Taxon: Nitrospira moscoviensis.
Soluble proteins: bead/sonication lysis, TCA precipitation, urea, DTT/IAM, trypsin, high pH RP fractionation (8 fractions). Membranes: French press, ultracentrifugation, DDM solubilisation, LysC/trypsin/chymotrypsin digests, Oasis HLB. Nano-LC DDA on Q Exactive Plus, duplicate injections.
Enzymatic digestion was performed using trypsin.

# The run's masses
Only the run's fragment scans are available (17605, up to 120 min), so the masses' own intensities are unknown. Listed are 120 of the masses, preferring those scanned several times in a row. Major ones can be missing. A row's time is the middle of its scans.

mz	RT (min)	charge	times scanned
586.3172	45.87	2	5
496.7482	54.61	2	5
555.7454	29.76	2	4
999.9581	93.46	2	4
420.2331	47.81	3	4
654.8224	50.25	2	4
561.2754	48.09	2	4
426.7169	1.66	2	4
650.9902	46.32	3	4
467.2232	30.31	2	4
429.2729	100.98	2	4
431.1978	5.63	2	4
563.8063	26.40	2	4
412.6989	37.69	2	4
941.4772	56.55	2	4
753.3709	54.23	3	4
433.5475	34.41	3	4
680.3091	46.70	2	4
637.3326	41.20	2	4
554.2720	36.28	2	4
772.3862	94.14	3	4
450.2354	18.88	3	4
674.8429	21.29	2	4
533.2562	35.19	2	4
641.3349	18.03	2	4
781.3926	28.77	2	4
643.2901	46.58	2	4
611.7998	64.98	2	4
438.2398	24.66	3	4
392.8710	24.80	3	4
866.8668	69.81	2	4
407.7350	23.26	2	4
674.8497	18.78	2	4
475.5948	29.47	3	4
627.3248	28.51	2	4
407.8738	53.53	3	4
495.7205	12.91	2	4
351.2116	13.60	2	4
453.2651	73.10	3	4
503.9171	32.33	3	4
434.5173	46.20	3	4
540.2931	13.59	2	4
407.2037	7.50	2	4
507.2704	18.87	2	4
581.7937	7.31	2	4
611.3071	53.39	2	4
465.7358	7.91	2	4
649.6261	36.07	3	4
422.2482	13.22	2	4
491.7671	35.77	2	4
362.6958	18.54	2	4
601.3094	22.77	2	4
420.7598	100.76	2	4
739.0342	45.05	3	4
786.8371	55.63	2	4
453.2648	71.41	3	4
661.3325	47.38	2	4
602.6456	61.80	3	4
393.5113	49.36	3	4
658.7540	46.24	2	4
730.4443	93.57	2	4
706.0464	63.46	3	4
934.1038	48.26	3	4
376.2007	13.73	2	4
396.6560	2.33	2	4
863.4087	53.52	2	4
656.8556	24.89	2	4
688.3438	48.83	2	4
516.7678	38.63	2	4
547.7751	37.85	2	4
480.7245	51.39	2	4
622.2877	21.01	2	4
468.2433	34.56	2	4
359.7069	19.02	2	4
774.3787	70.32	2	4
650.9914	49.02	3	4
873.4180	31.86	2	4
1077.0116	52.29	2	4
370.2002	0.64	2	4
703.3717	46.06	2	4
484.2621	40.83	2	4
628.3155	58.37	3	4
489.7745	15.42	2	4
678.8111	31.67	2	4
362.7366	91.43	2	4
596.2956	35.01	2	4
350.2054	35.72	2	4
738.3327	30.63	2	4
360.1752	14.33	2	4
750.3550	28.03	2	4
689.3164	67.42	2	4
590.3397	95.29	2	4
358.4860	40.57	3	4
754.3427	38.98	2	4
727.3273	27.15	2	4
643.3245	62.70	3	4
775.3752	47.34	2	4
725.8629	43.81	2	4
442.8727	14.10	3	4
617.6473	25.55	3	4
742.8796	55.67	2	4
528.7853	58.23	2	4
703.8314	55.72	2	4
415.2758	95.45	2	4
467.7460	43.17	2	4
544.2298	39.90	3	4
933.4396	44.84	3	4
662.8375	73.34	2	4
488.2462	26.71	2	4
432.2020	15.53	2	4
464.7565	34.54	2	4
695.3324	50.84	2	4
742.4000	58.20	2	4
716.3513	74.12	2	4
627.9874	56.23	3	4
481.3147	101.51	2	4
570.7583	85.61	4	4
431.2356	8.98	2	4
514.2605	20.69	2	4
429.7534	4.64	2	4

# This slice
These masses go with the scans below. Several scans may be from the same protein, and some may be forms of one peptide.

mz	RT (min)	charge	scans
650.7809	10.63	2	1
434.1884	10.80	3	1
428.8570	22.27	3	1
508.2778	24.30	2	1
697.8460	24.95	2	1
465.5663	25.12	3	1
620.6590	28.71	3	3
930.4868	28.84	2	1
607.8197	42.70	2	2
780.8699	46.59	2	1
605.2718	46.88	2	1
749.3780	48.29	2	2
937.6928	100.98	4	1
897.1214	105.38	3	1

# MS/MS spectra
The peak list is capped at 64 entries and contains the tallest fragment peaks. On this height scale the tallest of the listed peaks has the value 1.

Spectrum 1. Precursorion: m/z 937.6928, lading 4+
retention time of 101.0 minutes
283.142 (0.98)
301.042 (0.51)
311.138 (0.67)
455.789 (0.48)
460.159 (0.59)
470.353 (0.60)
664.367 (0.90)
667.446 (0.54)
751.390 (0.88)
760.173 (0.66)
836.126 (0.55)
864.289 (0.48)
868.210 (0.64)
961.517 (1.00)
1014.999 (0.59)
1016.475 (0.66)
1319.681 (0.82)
Suggested sequence: FYFAASSELFGDAVESPQNEHTPFNPISPYGISK via the M+1 peak (tentative)
From: GDP-mannose 4,6-dehydratase (MUR, A0A0K2GG12), if the peptide is right
Peak assignments: 283.142 = a2, 311.138 = b2, 664.367 = y6, 751.390 = y7, 961.517 = y9, 1016.475 = b9, 1319.681 = y12

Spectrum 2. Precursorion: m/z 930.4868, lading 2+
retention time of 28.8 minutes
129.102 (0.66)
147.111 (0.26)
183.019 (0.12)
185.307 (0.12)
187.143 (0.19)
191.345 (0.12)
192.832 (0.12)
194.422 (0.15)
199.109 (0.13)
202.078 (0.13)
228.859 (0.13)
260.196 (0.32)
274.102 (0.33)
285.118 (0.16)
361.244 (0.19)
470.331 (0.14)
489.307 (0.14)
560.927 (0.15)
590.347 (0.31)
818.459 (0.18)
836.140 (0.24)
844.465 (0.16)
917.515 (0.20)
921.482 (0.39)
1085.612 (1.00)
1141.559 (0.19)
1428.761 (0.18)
Suggested sequence: GDTASGGTKPAVVETGATIK (confident)
From: Elongation factor P (efp, A0A0K2GC09)
Peak assignments: 129.102 = y1-H2O, 147.111 = y1, 260.196 = y2, 274.102 = b3, 361.244 = y3, 489.307 = y5, 590.347 = y6, 818.459 = y8, 844.465 = y18 2+, 917.515 = y9, 921.482 = parent-H2O 2+, 1085.612 = y11, 1141.559 = b13

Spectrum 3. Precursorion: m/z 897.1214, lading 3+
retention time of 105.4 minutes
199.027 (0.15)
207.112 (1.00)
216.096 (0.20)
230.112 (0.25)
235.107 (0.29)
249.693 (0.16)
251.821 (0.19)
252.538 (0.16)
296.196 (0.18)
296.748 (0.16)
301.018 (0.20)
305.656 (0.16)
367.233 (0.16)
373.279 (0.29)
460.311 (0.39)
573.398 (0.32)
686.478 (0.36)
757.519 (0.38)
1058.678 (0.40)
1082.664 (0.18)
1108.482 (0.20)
Suggested sequence: SFEDSWGTFQTNTQSTLAILSLIK via the M+2 peak (fairly confident)
From: GDP-mannose 4,6-dehydratase (MUR, A0A0K2GG12)
Peak assignments: 207.112 = a2, 216.096 = internal-TN, 230.112 = internal-QT, 235.107 = b2, 373.279 = y3, 460.311 = y4, 573.398 = y5, 686.478 = y6, 757.519 = y7, 1058.678 = y10

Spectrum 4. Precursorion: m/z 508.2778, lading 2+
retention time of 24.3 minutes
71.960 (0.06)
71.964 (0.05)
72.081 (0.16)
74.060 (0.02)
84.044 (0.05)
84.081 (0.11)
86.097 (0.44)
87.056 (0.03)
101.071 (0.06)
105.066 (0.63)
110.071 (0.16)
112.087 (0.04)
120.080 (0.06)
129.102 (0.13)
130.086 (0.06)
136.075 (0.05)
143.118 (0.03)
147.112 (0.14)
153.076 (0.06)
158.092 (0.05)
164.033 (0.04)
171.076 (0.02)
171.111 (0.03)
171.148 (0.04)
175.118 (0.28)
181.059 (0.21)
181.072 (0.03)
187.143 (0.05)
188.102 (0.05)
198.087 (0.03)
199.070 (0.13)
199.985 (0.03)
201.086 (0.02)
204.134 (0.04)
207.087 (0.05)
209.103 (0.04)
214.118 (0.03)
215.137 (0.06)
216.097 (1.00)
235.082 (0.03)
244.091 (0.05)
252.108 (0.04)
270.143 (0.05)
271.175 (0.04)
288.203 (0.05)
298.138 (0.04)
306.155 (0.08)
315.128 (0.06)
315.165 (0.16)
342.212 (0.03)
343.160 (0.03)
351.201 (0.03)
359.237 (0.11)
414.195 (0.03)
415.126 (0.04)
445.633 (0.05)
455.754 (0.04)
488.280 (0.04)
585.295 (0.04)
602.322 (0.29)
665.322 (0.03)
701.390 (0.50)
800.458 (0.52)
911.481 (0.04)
Suggested sequence: SQVVNEALR (confident)
From: Ribbon-helix-helix protein CopG domain-containing protein (NITMOv2_0938, A0A0K2G9V2)
Peak assignments: 72.081 = immonium V, 84.044 = immonium E-H2O, 86.097 = immonium L/I, 87.056 = immonium N, 101.071 = immonium Q, 112.087 = immonium R-NH3, 158.092 = y1-NH3, 175.118 = y1, 188.102 = a2, 198.087 = b2-H2O, 199.070 = b2-NH3, 201.086 = internal-EA, 214.118 = internal-VN, 216.097 = b2, 244.091 = internal-NE, 271.175 = y2-NH3, 288.203 = y2, 298.138 = b3-NH3, 315.128 = internal-NEA, 315.165 = b3, 342.212 = y3-NH3, 343.160 = internal-VNE, 351.201 = y6 2+, 359.237 = y3, 414.195 = internal-VNEA, 455.754 = y8-H2O 2+, 488.280 = y4, 585.295 = y5-NH3, 602.322 = y5, 701.390 = y6, 800.458 = y7, 911.481 = y8-NH3

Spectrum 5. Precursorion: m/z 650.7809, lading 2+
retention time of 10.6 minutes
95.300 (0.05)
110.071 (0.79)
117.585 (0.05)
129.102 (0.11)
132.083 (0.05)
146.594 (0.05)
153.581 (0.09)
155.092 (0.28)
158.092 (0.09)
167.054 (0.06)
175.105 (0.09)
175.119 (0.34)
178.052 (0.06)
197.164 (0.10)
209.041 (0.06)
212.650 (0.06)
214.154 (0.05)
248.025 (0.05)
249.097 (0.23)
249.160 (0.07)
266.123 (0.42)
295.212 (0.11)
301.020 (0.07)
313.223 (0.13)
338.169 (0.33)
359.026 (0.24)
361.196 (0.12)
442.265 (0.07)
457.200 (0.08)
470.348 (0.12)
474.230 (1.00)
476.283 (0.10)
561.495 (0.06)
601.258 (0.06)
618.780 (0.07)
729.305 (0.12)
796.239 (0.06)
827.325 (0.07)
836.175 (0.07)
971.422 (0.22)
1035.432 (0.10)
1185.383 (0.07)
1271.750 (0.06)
Suggested sequence: HQLEGM(+15.99)DPSDR (fairly confident)
From: Uncharacterized protein (NITMOv2_0635, A0A0K2G7X3)
Peak assignments: 110.071 = immonium H, 158.092 = y1-NH3, 175.119 = y1, 249.097 = b2-NH3, 266.123 = b2, 361.196 = b3-H2O, 457.200 = y4-NH3, 474.230 = y4, 618.780 = parent-CH4SO 2+, 827.325 = b7, 1035.432 = y9

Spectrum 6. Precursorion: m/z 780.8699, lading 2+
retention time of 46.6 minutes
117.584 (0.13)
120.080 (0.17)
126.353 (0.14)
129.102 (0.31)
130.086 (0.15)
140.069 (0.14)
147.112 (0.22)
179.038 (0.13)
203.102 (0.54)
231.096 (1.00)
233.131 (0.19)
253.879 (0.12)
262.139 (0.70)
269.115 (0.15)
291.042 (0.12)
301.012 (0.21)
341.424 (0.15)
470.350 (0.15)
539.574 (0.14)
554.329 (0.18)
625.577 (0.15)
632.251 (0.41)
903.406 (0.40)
Suggested sequence: no confident match

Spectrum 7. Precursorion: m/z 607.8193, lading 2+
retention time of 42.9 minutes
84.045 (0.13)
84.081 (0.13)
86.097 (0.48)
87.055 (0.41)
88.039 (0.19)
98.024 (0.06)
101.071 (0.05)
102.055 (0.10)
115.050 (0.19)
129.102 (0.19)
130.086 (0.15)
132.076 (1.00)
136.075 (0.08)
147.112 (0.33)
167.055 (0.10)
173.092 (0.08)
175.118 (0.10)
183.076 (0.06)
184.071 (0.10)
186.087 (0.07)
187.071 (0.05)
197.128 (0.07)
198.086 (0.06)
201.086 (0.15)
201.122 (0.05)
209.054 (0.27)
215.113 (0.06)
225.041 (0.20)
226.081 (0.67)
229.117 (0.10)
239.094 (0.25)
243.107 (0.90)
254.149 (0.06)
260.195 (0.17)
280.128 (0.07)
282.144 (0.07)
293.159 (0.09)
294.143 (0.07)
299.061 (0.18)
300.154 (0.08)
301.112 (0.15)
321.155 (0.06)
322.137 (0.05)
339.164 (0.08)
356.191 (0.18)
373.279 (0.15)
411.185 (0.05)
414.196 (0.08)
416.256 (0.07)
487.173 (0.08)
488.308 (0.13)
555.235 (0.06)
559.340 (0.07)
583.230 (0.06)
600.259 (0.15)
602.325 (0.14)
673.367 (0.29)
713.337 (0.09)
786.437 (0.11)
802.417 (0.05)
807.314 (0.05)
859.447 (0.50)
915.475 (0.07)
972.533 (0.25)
Suggested sequence: NQLGENADLLK (confident)
From: Elongation factor P (efp, A0A0K2GC09)
Peak assignments: 84.045 = immonium E-H2O, 84.081 = immonium K-NH3, 86.097 = immonium L/I, 87.055 = a1, 88.039 = immonium D, 101.071 = immonium Q, 102.055 = immonium E, 129.102 = y1-H2O, 130.086 = y1-NH3, 147.112 = y1, 186.087 = internal-NA, 187.071 = internal-GE, 201.122 = internal-DL-CO, 215.113 = a2, 226.081 = b2-NH3, 229.117 = internal-DL, 243.107 = b2, 260.195 = y2, 282.144 = internal-LGE-H2O, 300.154 = internal-LGE, 301.112 = internal-GEN, 339.164 = b3-NH3, 356.191 = b3, 373.279 = y3, 414.196 = internal-LGEN, 488.308 = y4, 559.340 = y5, 859.447 = y8, 972.533 = y9

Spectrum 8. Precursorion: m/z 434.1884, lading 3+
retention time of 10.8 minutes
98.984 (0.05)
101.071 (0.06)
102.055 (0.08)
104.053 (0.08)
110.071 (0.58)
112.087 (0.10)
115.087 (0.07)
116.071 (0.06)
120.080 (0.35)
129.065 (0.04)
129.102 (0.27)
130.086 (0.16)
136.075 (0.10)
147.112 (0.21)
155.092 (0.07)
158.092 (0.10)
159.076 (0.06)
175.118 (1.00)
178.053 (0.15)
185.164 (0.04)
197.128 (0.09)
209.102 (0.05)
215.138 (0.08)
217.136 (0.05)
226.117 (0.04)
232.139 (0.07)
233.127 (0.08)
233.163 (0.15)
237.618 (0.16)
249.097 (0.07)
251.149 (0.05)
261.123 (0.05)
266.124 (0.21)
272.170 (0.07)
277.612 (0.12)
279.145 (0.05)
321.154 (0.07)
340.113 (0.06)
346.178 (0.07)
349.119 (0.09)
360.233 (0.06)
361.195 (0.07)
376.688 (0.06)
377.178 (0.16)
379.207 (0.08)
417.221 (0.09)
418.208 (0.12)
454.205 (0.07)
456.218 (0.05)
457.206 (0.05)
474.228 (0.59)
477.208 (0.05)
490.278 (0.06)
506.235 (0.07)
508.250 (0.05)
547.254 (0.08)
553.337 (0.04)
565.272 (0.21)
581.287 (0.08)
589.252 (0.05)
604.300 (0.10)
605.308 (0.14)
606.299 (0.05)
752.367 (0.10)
Same neutral mass as scan 5, in a different charge state and at about the same time. The peaks in common include scan 5's b2, y1 and y4.
Suggested sequence: HQLEGM(+15.99)DPSDR (confident)
From: Uncharacterized protein (NITMOv2_0635, A0A0K2G7X3)
Peak assignments: 101.071 = immonium Q, 102.055 = immonium E, 104.053 = immonium M, 110.071 = immonium H, 112.087 = immonium R-NH3, 158.092 = y1-NH3, 175.118 = y1, 237.618 = y4 2+, 249.097 = b2-NH3, 266.124 = b2, 361.195 = b3-H2O, 377.178 = y3, 379.207 = b3, 456.218 = y4-H2O, 457.206 = y4-NH3, 474.228 = y4, 508.250 = b4, 547.254 = b5-H2O, 565.272 = b5, 589.252 = y5

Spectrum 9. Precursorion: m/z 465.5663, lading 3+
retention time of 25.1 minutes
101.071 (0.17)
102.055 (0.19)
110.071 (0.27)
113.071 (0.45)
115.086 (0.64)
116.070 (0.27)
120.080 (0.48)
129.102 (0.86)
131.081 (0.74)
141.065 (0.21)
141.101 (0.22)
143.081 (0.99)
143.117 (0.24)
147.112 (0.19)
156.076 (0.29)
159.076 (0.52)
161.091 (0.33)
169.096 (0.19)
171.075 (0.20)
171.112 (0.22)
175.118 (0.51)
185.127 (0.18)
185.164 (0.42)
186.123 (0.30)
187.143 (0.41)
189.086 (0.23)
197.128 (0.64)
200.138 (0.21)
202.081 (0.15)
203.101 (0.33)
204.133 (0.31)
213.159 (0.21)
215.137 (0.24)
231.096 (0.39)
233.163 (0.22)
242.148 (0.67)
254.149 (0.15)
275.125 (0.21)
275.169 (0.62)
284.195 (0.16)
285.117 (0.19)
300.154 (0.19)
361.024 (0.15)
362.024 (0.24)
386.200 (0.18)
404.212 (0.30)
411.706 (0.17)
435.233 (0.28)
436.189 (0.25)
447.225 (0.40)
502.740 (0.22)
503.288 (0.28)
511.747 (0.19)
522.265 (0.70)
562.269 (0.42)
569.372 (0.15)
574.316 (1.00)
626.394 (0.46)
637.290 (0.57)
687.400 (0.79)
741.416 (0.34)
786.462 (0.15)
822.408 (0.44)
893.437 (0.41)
Suggested sequence: GTLTEAGKDSPYR (confident)
From: Glutamine--tRNA ligase (glnS, A0A0K2GIC4)
Peak assignments: 102.055 = immonium E, 131.081 = a2, 141.065 = b2-H2O, 159.076 = b2, 175.118 = y1, 254.149 = b3-H2O, 386.200 = internal-EAGK, 411.706 = y7 2+, 435.233 = y3, 447.225 = y8 2+, 502.740 = y9-H2O 2+, 511.747 = y9 2+, 522.265 = y4, 562.269 = y10 2+, 637.290 = y5, 822.408 = y7, 893.437 = y8

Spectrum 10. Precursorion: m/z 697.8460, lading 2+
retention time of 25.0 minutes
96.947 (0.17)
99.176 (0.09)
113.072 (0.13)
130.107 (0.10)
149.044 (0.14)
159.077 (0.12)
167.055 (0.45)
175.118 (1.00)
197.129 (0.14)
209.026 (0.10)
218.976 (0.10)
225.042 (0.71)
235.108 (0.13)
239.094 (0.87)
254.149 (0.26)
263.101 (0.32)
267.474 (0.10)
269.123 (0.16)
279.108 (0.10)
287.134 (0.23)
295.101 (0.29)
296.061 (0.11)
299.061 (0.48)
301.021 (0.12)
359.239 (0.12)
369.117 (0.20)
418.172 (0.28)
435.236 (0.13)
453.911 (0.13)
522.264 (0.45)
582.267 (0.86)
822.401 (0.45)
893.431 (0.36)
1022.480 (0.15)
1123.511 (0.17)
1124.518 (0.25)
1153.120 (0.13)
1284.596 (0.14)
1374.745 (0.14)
The same neutral mass as scan 9, in a different charge state and at about the same time. The peaks in common include that scan's b2, y1, y3, y4, y7 and y8.
Suggested sequence: GTLTEAGKDSPYR (confident)
From: Glutamine--tRNA ligase (glnS, A0A0K2GIC4)
Peak assignments: 159.077 = b2, 175.118 = y1, 254.149 = b3-H2O, 435.236 = y3, 522.264 = y4, 822.401 = y7, 893.431 = y8, 1022.480 = y9, 1123.511 = y10

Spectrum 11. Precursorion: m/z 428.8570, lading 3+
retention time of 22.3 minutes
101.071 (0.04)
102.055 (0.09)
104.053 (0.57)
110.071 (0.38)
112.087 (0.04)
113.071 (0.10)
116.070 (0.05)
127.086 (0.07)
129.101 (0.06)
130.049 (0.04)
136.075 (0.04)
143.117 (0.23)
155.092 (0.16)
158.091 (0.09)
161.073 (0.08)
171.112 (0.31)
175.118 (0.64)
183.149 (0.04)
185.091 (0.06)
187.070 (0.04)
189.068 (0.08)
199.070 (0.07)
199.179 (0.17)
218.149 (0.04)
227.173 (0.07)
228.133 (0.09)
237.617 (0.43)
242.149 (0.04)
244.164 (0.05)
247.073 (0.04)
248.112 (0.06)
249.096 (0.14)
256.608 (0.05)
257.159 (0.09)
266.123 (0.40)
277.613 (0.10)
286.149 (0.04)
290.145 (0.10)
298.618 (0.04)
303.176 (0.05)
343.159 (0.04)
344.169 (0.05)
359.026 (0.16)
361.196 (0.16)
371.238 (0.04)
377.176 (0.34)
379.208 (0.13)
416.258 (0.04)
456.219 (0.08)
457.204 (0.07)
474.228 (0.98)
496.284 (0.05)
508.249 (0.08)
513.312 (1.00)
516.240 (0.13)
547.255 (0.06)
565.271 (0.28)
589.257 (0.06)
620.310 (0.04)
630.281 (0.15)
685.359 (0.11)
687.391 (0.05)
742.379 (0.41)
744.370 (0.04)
Compared with scan 8, the neutral mass is about 15.99 Da lighter. Recurring here: that scan's b3, b4, b5, y1, y3, y4, y4 2+ and y5.
Suggested sequence: HQLEGMDPSDR (confident)
From: Uncharacterized protein (NITMOv2_0635, A0A0K2G7X3)
Peak assignments: 101.071 = immonium Q, 102.055 = immonium E, 104.053 = immonium M, 110.071 = immonium H, 112.087 = immonium R-NH3, 158.091 = y1-NH3, 161.073 = internal-GM-CO, 175.118 = y1, 185.091 = internal-PS, 187.070 = internal-EG, 189.068 = internal-GM, 237.617 = y4 2+, 242.149 = internal-QL, 247.073 = internal-MD, 248.112 = b2-H2O, 249.096 = b2-NH3, 266.123 = b2, 290.145 = y2, 361.196 = b3-H2O, 377.176 = y3, 379.208 = b3, 456.219 = y4-H2O, 457.204 = y4-NH3, 474.228 = y4, 508.249 = b4, 547.255 = b5-H2O, 565.271 = b5, 589.257 = y5
Probably mixed in: LGGDPIQR, 2+, precursor 428.24. Ions: 171.112 = b2, 228.133 = b3, 303.176 = y2, 343.159 = b4, 416.258 = y3, 513.312 = y4, 685.359 = y6, 742.379 = y7

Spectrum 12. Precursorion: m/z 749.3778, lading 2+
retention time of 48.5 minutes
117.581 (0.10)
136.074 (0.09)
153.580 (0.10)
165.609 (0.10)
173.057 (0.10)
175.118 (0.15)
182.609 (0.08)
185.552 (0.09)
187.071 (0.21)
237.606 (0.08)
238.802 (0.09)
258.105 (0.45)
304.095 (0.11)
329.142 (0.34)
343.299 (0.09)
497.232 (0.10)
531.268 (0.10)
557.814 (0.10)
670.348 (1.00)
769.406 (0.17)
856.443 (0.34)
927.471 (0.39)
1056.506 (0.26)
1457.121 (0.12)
Suggested sequence: DAAALEASVPPETAR (confident)
From: Oxidoreductase, Glucose/ribitol dehydrogenase family (NITMOv2_2534, A0A0K2GED2)
Peak assignments: 175.118 = y1, 187.071 = b2, 258.105 = b3, 329.142 = b4, 670.348 = y6, 769.406 = y7, 856.443 = y8, 927.471 = y9, 1056.506 = y10

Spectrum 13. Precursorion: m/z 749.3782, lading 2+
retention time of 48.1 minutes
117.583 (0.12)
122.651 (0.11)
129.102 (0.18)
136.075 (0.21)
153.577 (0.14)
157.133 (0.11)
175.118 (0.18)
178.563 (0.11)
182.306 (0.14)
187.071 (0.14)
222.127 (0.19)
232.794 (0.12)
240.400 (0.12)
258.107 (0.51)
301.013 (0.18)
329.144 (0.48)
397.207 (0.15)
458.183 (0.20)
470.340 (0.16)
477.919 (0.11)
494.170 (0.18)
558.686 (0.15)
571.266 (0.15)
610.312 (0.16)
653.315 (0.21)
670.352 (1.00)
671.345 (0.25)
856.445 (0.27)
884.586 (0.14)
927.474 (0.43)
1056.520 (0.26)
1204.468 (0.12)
Same precursor as scan 12 and at about the same time. Shared peaks include that scan's b2, b3, b4, y1, y6, y8, y9 and y10.
Suggested sequence: DAAALEASVPPETAR (confident)
From: Oxidoreductase, Glucose/ribitol dehydrogenase family (NITMOv2_2534, A0A0K2GED2)
Peak assignments: 175.118 = y1, 187.071 = b2, 258.107 = b3, 329.144 = b4, 571.266 = b6, 653.315 = y6-NH3, 670.352 = y6, 856.445 = y8, 927.474 = y9, 1056.520 = y10

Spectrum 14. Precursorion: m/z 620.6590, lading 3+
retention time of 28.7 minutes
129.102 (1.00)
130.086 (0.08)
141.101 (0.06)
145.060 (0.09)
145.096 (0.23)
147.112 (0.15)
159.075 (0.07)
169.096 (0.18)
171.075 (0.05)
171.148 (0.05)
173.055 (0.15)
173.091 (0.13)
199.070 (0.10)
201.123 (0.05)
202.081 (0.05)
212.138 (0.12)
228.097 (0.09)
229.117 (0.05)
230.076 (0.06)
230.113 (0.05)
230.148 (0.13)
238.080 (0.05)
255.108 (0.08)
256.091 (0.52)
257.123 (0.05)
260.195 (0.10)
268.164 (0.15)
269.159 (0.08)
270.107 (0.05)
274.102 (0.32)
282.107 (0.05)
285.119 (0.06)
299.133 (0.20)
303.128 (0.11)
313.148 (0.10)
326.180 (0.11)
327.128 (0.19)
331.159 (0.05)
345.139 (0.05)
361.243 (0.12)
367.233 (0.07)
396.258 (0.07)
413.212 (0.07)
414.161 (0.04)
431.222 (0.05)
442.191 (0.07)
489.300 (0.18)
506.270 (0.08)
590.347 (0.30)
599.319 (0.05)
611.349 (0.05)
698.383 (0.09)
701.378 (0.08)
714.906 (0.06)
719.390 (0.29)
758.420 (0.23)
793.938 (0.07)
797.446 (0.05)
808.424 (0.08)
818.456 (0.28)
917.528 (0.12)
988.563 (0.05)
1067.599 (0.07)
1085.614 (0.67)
Same neutral mass as scan 2, at another charge and at about the same time. Recurring here: that scan's y1, y2, y3, y5, y6, y8, y9 and y11.
Suggested sequence: GDTASGGTKPAVVETGATIK (confident)
From: Elongation factor P (efp, A0A0K2GC09)
Peak assignments: 129.102 = y1-H2O, 130.086 = y1-NH3, 141.101 = internal-PA-CO, 145.060 = a2, 145.096 = internal-TA-CO, 147.112 = y1, 159.075 = internal-AS, 169.096 = internal-PA, 173.055 = b2, 173.091 = internal-TA, 201.123 = internal-VE-CO, 202.081 = internal-SGG, 212.138 = internal-TK-H2O, 229.117 = internal-VE, 230.113 = internal-TGA, 230.148 = internal-TK, 256.091 = b3-H2O, 260.195 = y2, 268.164 = internal-PAV, 274.102 = b3, 303.128 = internal-SGGT, 327.128 = b4-H2O, 331.159 = internal-TGAT, 345.139 = b4, 361.243 = y3, 367.233 = internal-PAVV, 396.258 = internal-KPAV, 414.161 = b5-H2O, 489.300 = y5, 590.347 = y6, 701.378 = y7-H2O, 714.906 = y15 2+, 719.390 = y7, 758.420 = y16 2+, 793.938 = y17 2+, 818.456 = y8, 917.528 = y9, 988.563 = y10, 1067.599 = y11-H2O, 1085.614 = y11

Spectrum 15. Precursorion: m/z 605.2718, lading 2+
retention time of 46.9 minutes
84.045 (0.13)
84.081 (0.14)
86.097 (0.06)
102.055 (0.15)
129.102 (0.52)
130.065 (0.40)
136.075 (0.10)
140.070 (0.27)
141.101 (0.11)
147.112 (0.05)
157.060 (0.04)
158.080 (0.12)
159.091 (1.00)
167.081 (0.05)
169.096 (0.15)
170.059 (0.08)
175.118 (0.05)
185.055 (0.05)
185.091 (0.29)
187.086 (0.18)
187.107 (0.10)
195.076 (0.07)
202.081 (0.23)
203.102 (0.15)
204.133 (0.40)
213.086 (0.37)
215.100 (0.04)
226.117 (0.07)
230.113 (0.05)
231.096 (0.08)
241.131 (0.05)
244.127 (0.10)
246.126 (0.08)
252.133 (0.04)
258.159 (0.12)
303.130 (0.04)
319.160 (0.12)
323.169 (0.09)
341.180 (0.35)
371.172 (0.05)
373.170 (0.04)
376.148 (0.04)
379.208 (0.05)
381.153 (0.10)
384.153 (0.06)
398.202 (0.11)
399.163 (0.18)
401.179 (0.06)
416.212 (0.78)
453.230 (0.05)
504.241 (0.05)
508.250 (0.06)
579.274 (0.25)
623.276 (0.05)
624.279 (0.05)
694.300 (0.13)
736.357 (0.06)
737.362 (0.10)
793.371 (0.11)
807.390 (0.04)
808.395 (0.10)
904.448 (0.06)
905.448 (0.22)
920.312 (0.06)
Suggested sequence: ETWVDYPDKG (confident)
From: Uncharacterized protein (NITMOv2_0635, A0A0K2G7X3)
Peak assignments: 84.045 = immonium E-H2O, 84.081 = immonium K-NH3, 102.055 = a1, 136.075 = immonium Y, 159.091 = immonium W, 187.107 = y2-NH3, 203.102 = a2, 204.133 = y2, 213.086 = b2-H2O, 215.100 = internal-VD, 231.096 = b2, 244.127 = internal-DK, 319.160 = y3, 341.180 = internal-PDK, 376.148 = internal-DYP, 398.202 = y4-H2O, 399.163 = b3-H2O, 401.179 = internal-WVD, 416.212 = y4, 504.241 = internal-YPDK, 579.274 = y5, 694.300 = y6, 793.371 = y7
Probably mixed in: SNTPALDEFGR, 2+, precursor 603.79. Ions: 175.118 = y1, 202.081 = b2, 303.130 = b3, 379.208 = y3, 508.250 = y4, 623.276 = y5, 736.357 = y6, 807.390 = y7, 904.448 = y8

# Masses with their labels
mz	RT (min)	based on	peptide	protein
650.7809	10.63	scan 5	HQLEGM(+15.99)DPSDR	Uncharacterized protein (A0A0K2G7X3)
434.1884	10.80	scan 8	HQLEGM(+15.99)DPSDR	Uncharacterized protein (A0A0K2G7X3)
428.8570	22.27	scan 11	HQLEGMDPSDR	Uncharacterized protein (A0A0K2G7X3)
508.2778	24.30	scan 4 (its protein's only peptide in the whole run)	SQVVNEALR	Ribbon-helix-helix protein CopG domain-containing protein (A0A0K2G9V2) (rests on one peptide)
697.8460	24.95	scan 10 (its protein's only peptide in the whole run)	GTLTEAGKDSPYR	glnS (rests on one peptide)
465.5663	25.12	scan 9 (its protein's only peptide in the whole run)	GTLTEAGKDSPYR	glnS (rests on one peptide)
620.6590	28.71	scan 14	GDTASGGTKPAVVETGATIK	efp
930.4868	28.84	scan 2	GDTASGGTKPAVVETGATIK	efp
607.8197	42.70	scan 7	NQLGENADLLK	efp
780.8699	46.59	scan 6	unknown	-
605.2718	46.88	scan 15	ETWVDYPDKG	Uncharacterized protein (A0A0K2G7X3)
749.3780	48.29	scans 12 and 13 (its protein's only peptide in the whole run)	DAAALEASVPPETAR	Oxidoreductase, Glucose/ribitol dehydrogenase family (A0A0K2GED2) (rests on one peptide)
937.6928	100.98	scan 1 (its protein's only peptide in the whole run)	FYFAASSELFGDAVESPQNEHTPFNPISPYGISK via the M+1 peak (uncertain)	MUR, if the peptide is right (rests on one peptide)
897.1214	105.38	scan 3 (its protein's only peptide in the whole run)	SFEDSWGTFQTNTQSTLAILSLIK via the M+2 peak	MUR (rests on one peptide)

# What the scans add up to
- Scans 2, 7 and 14: 2 peptides of Elongation factor P (efp, A0A0K2GC09). These scans cover residues 96-106 and 142-161 of its 186 residues.
- Scans 5, 8, 11 and 15: 2 peptides of Uncharacterized protein (NITMOv2_0635, A0A0K2G7X3). These scans cover residues 17-27 and 96-105 of its 105 residues.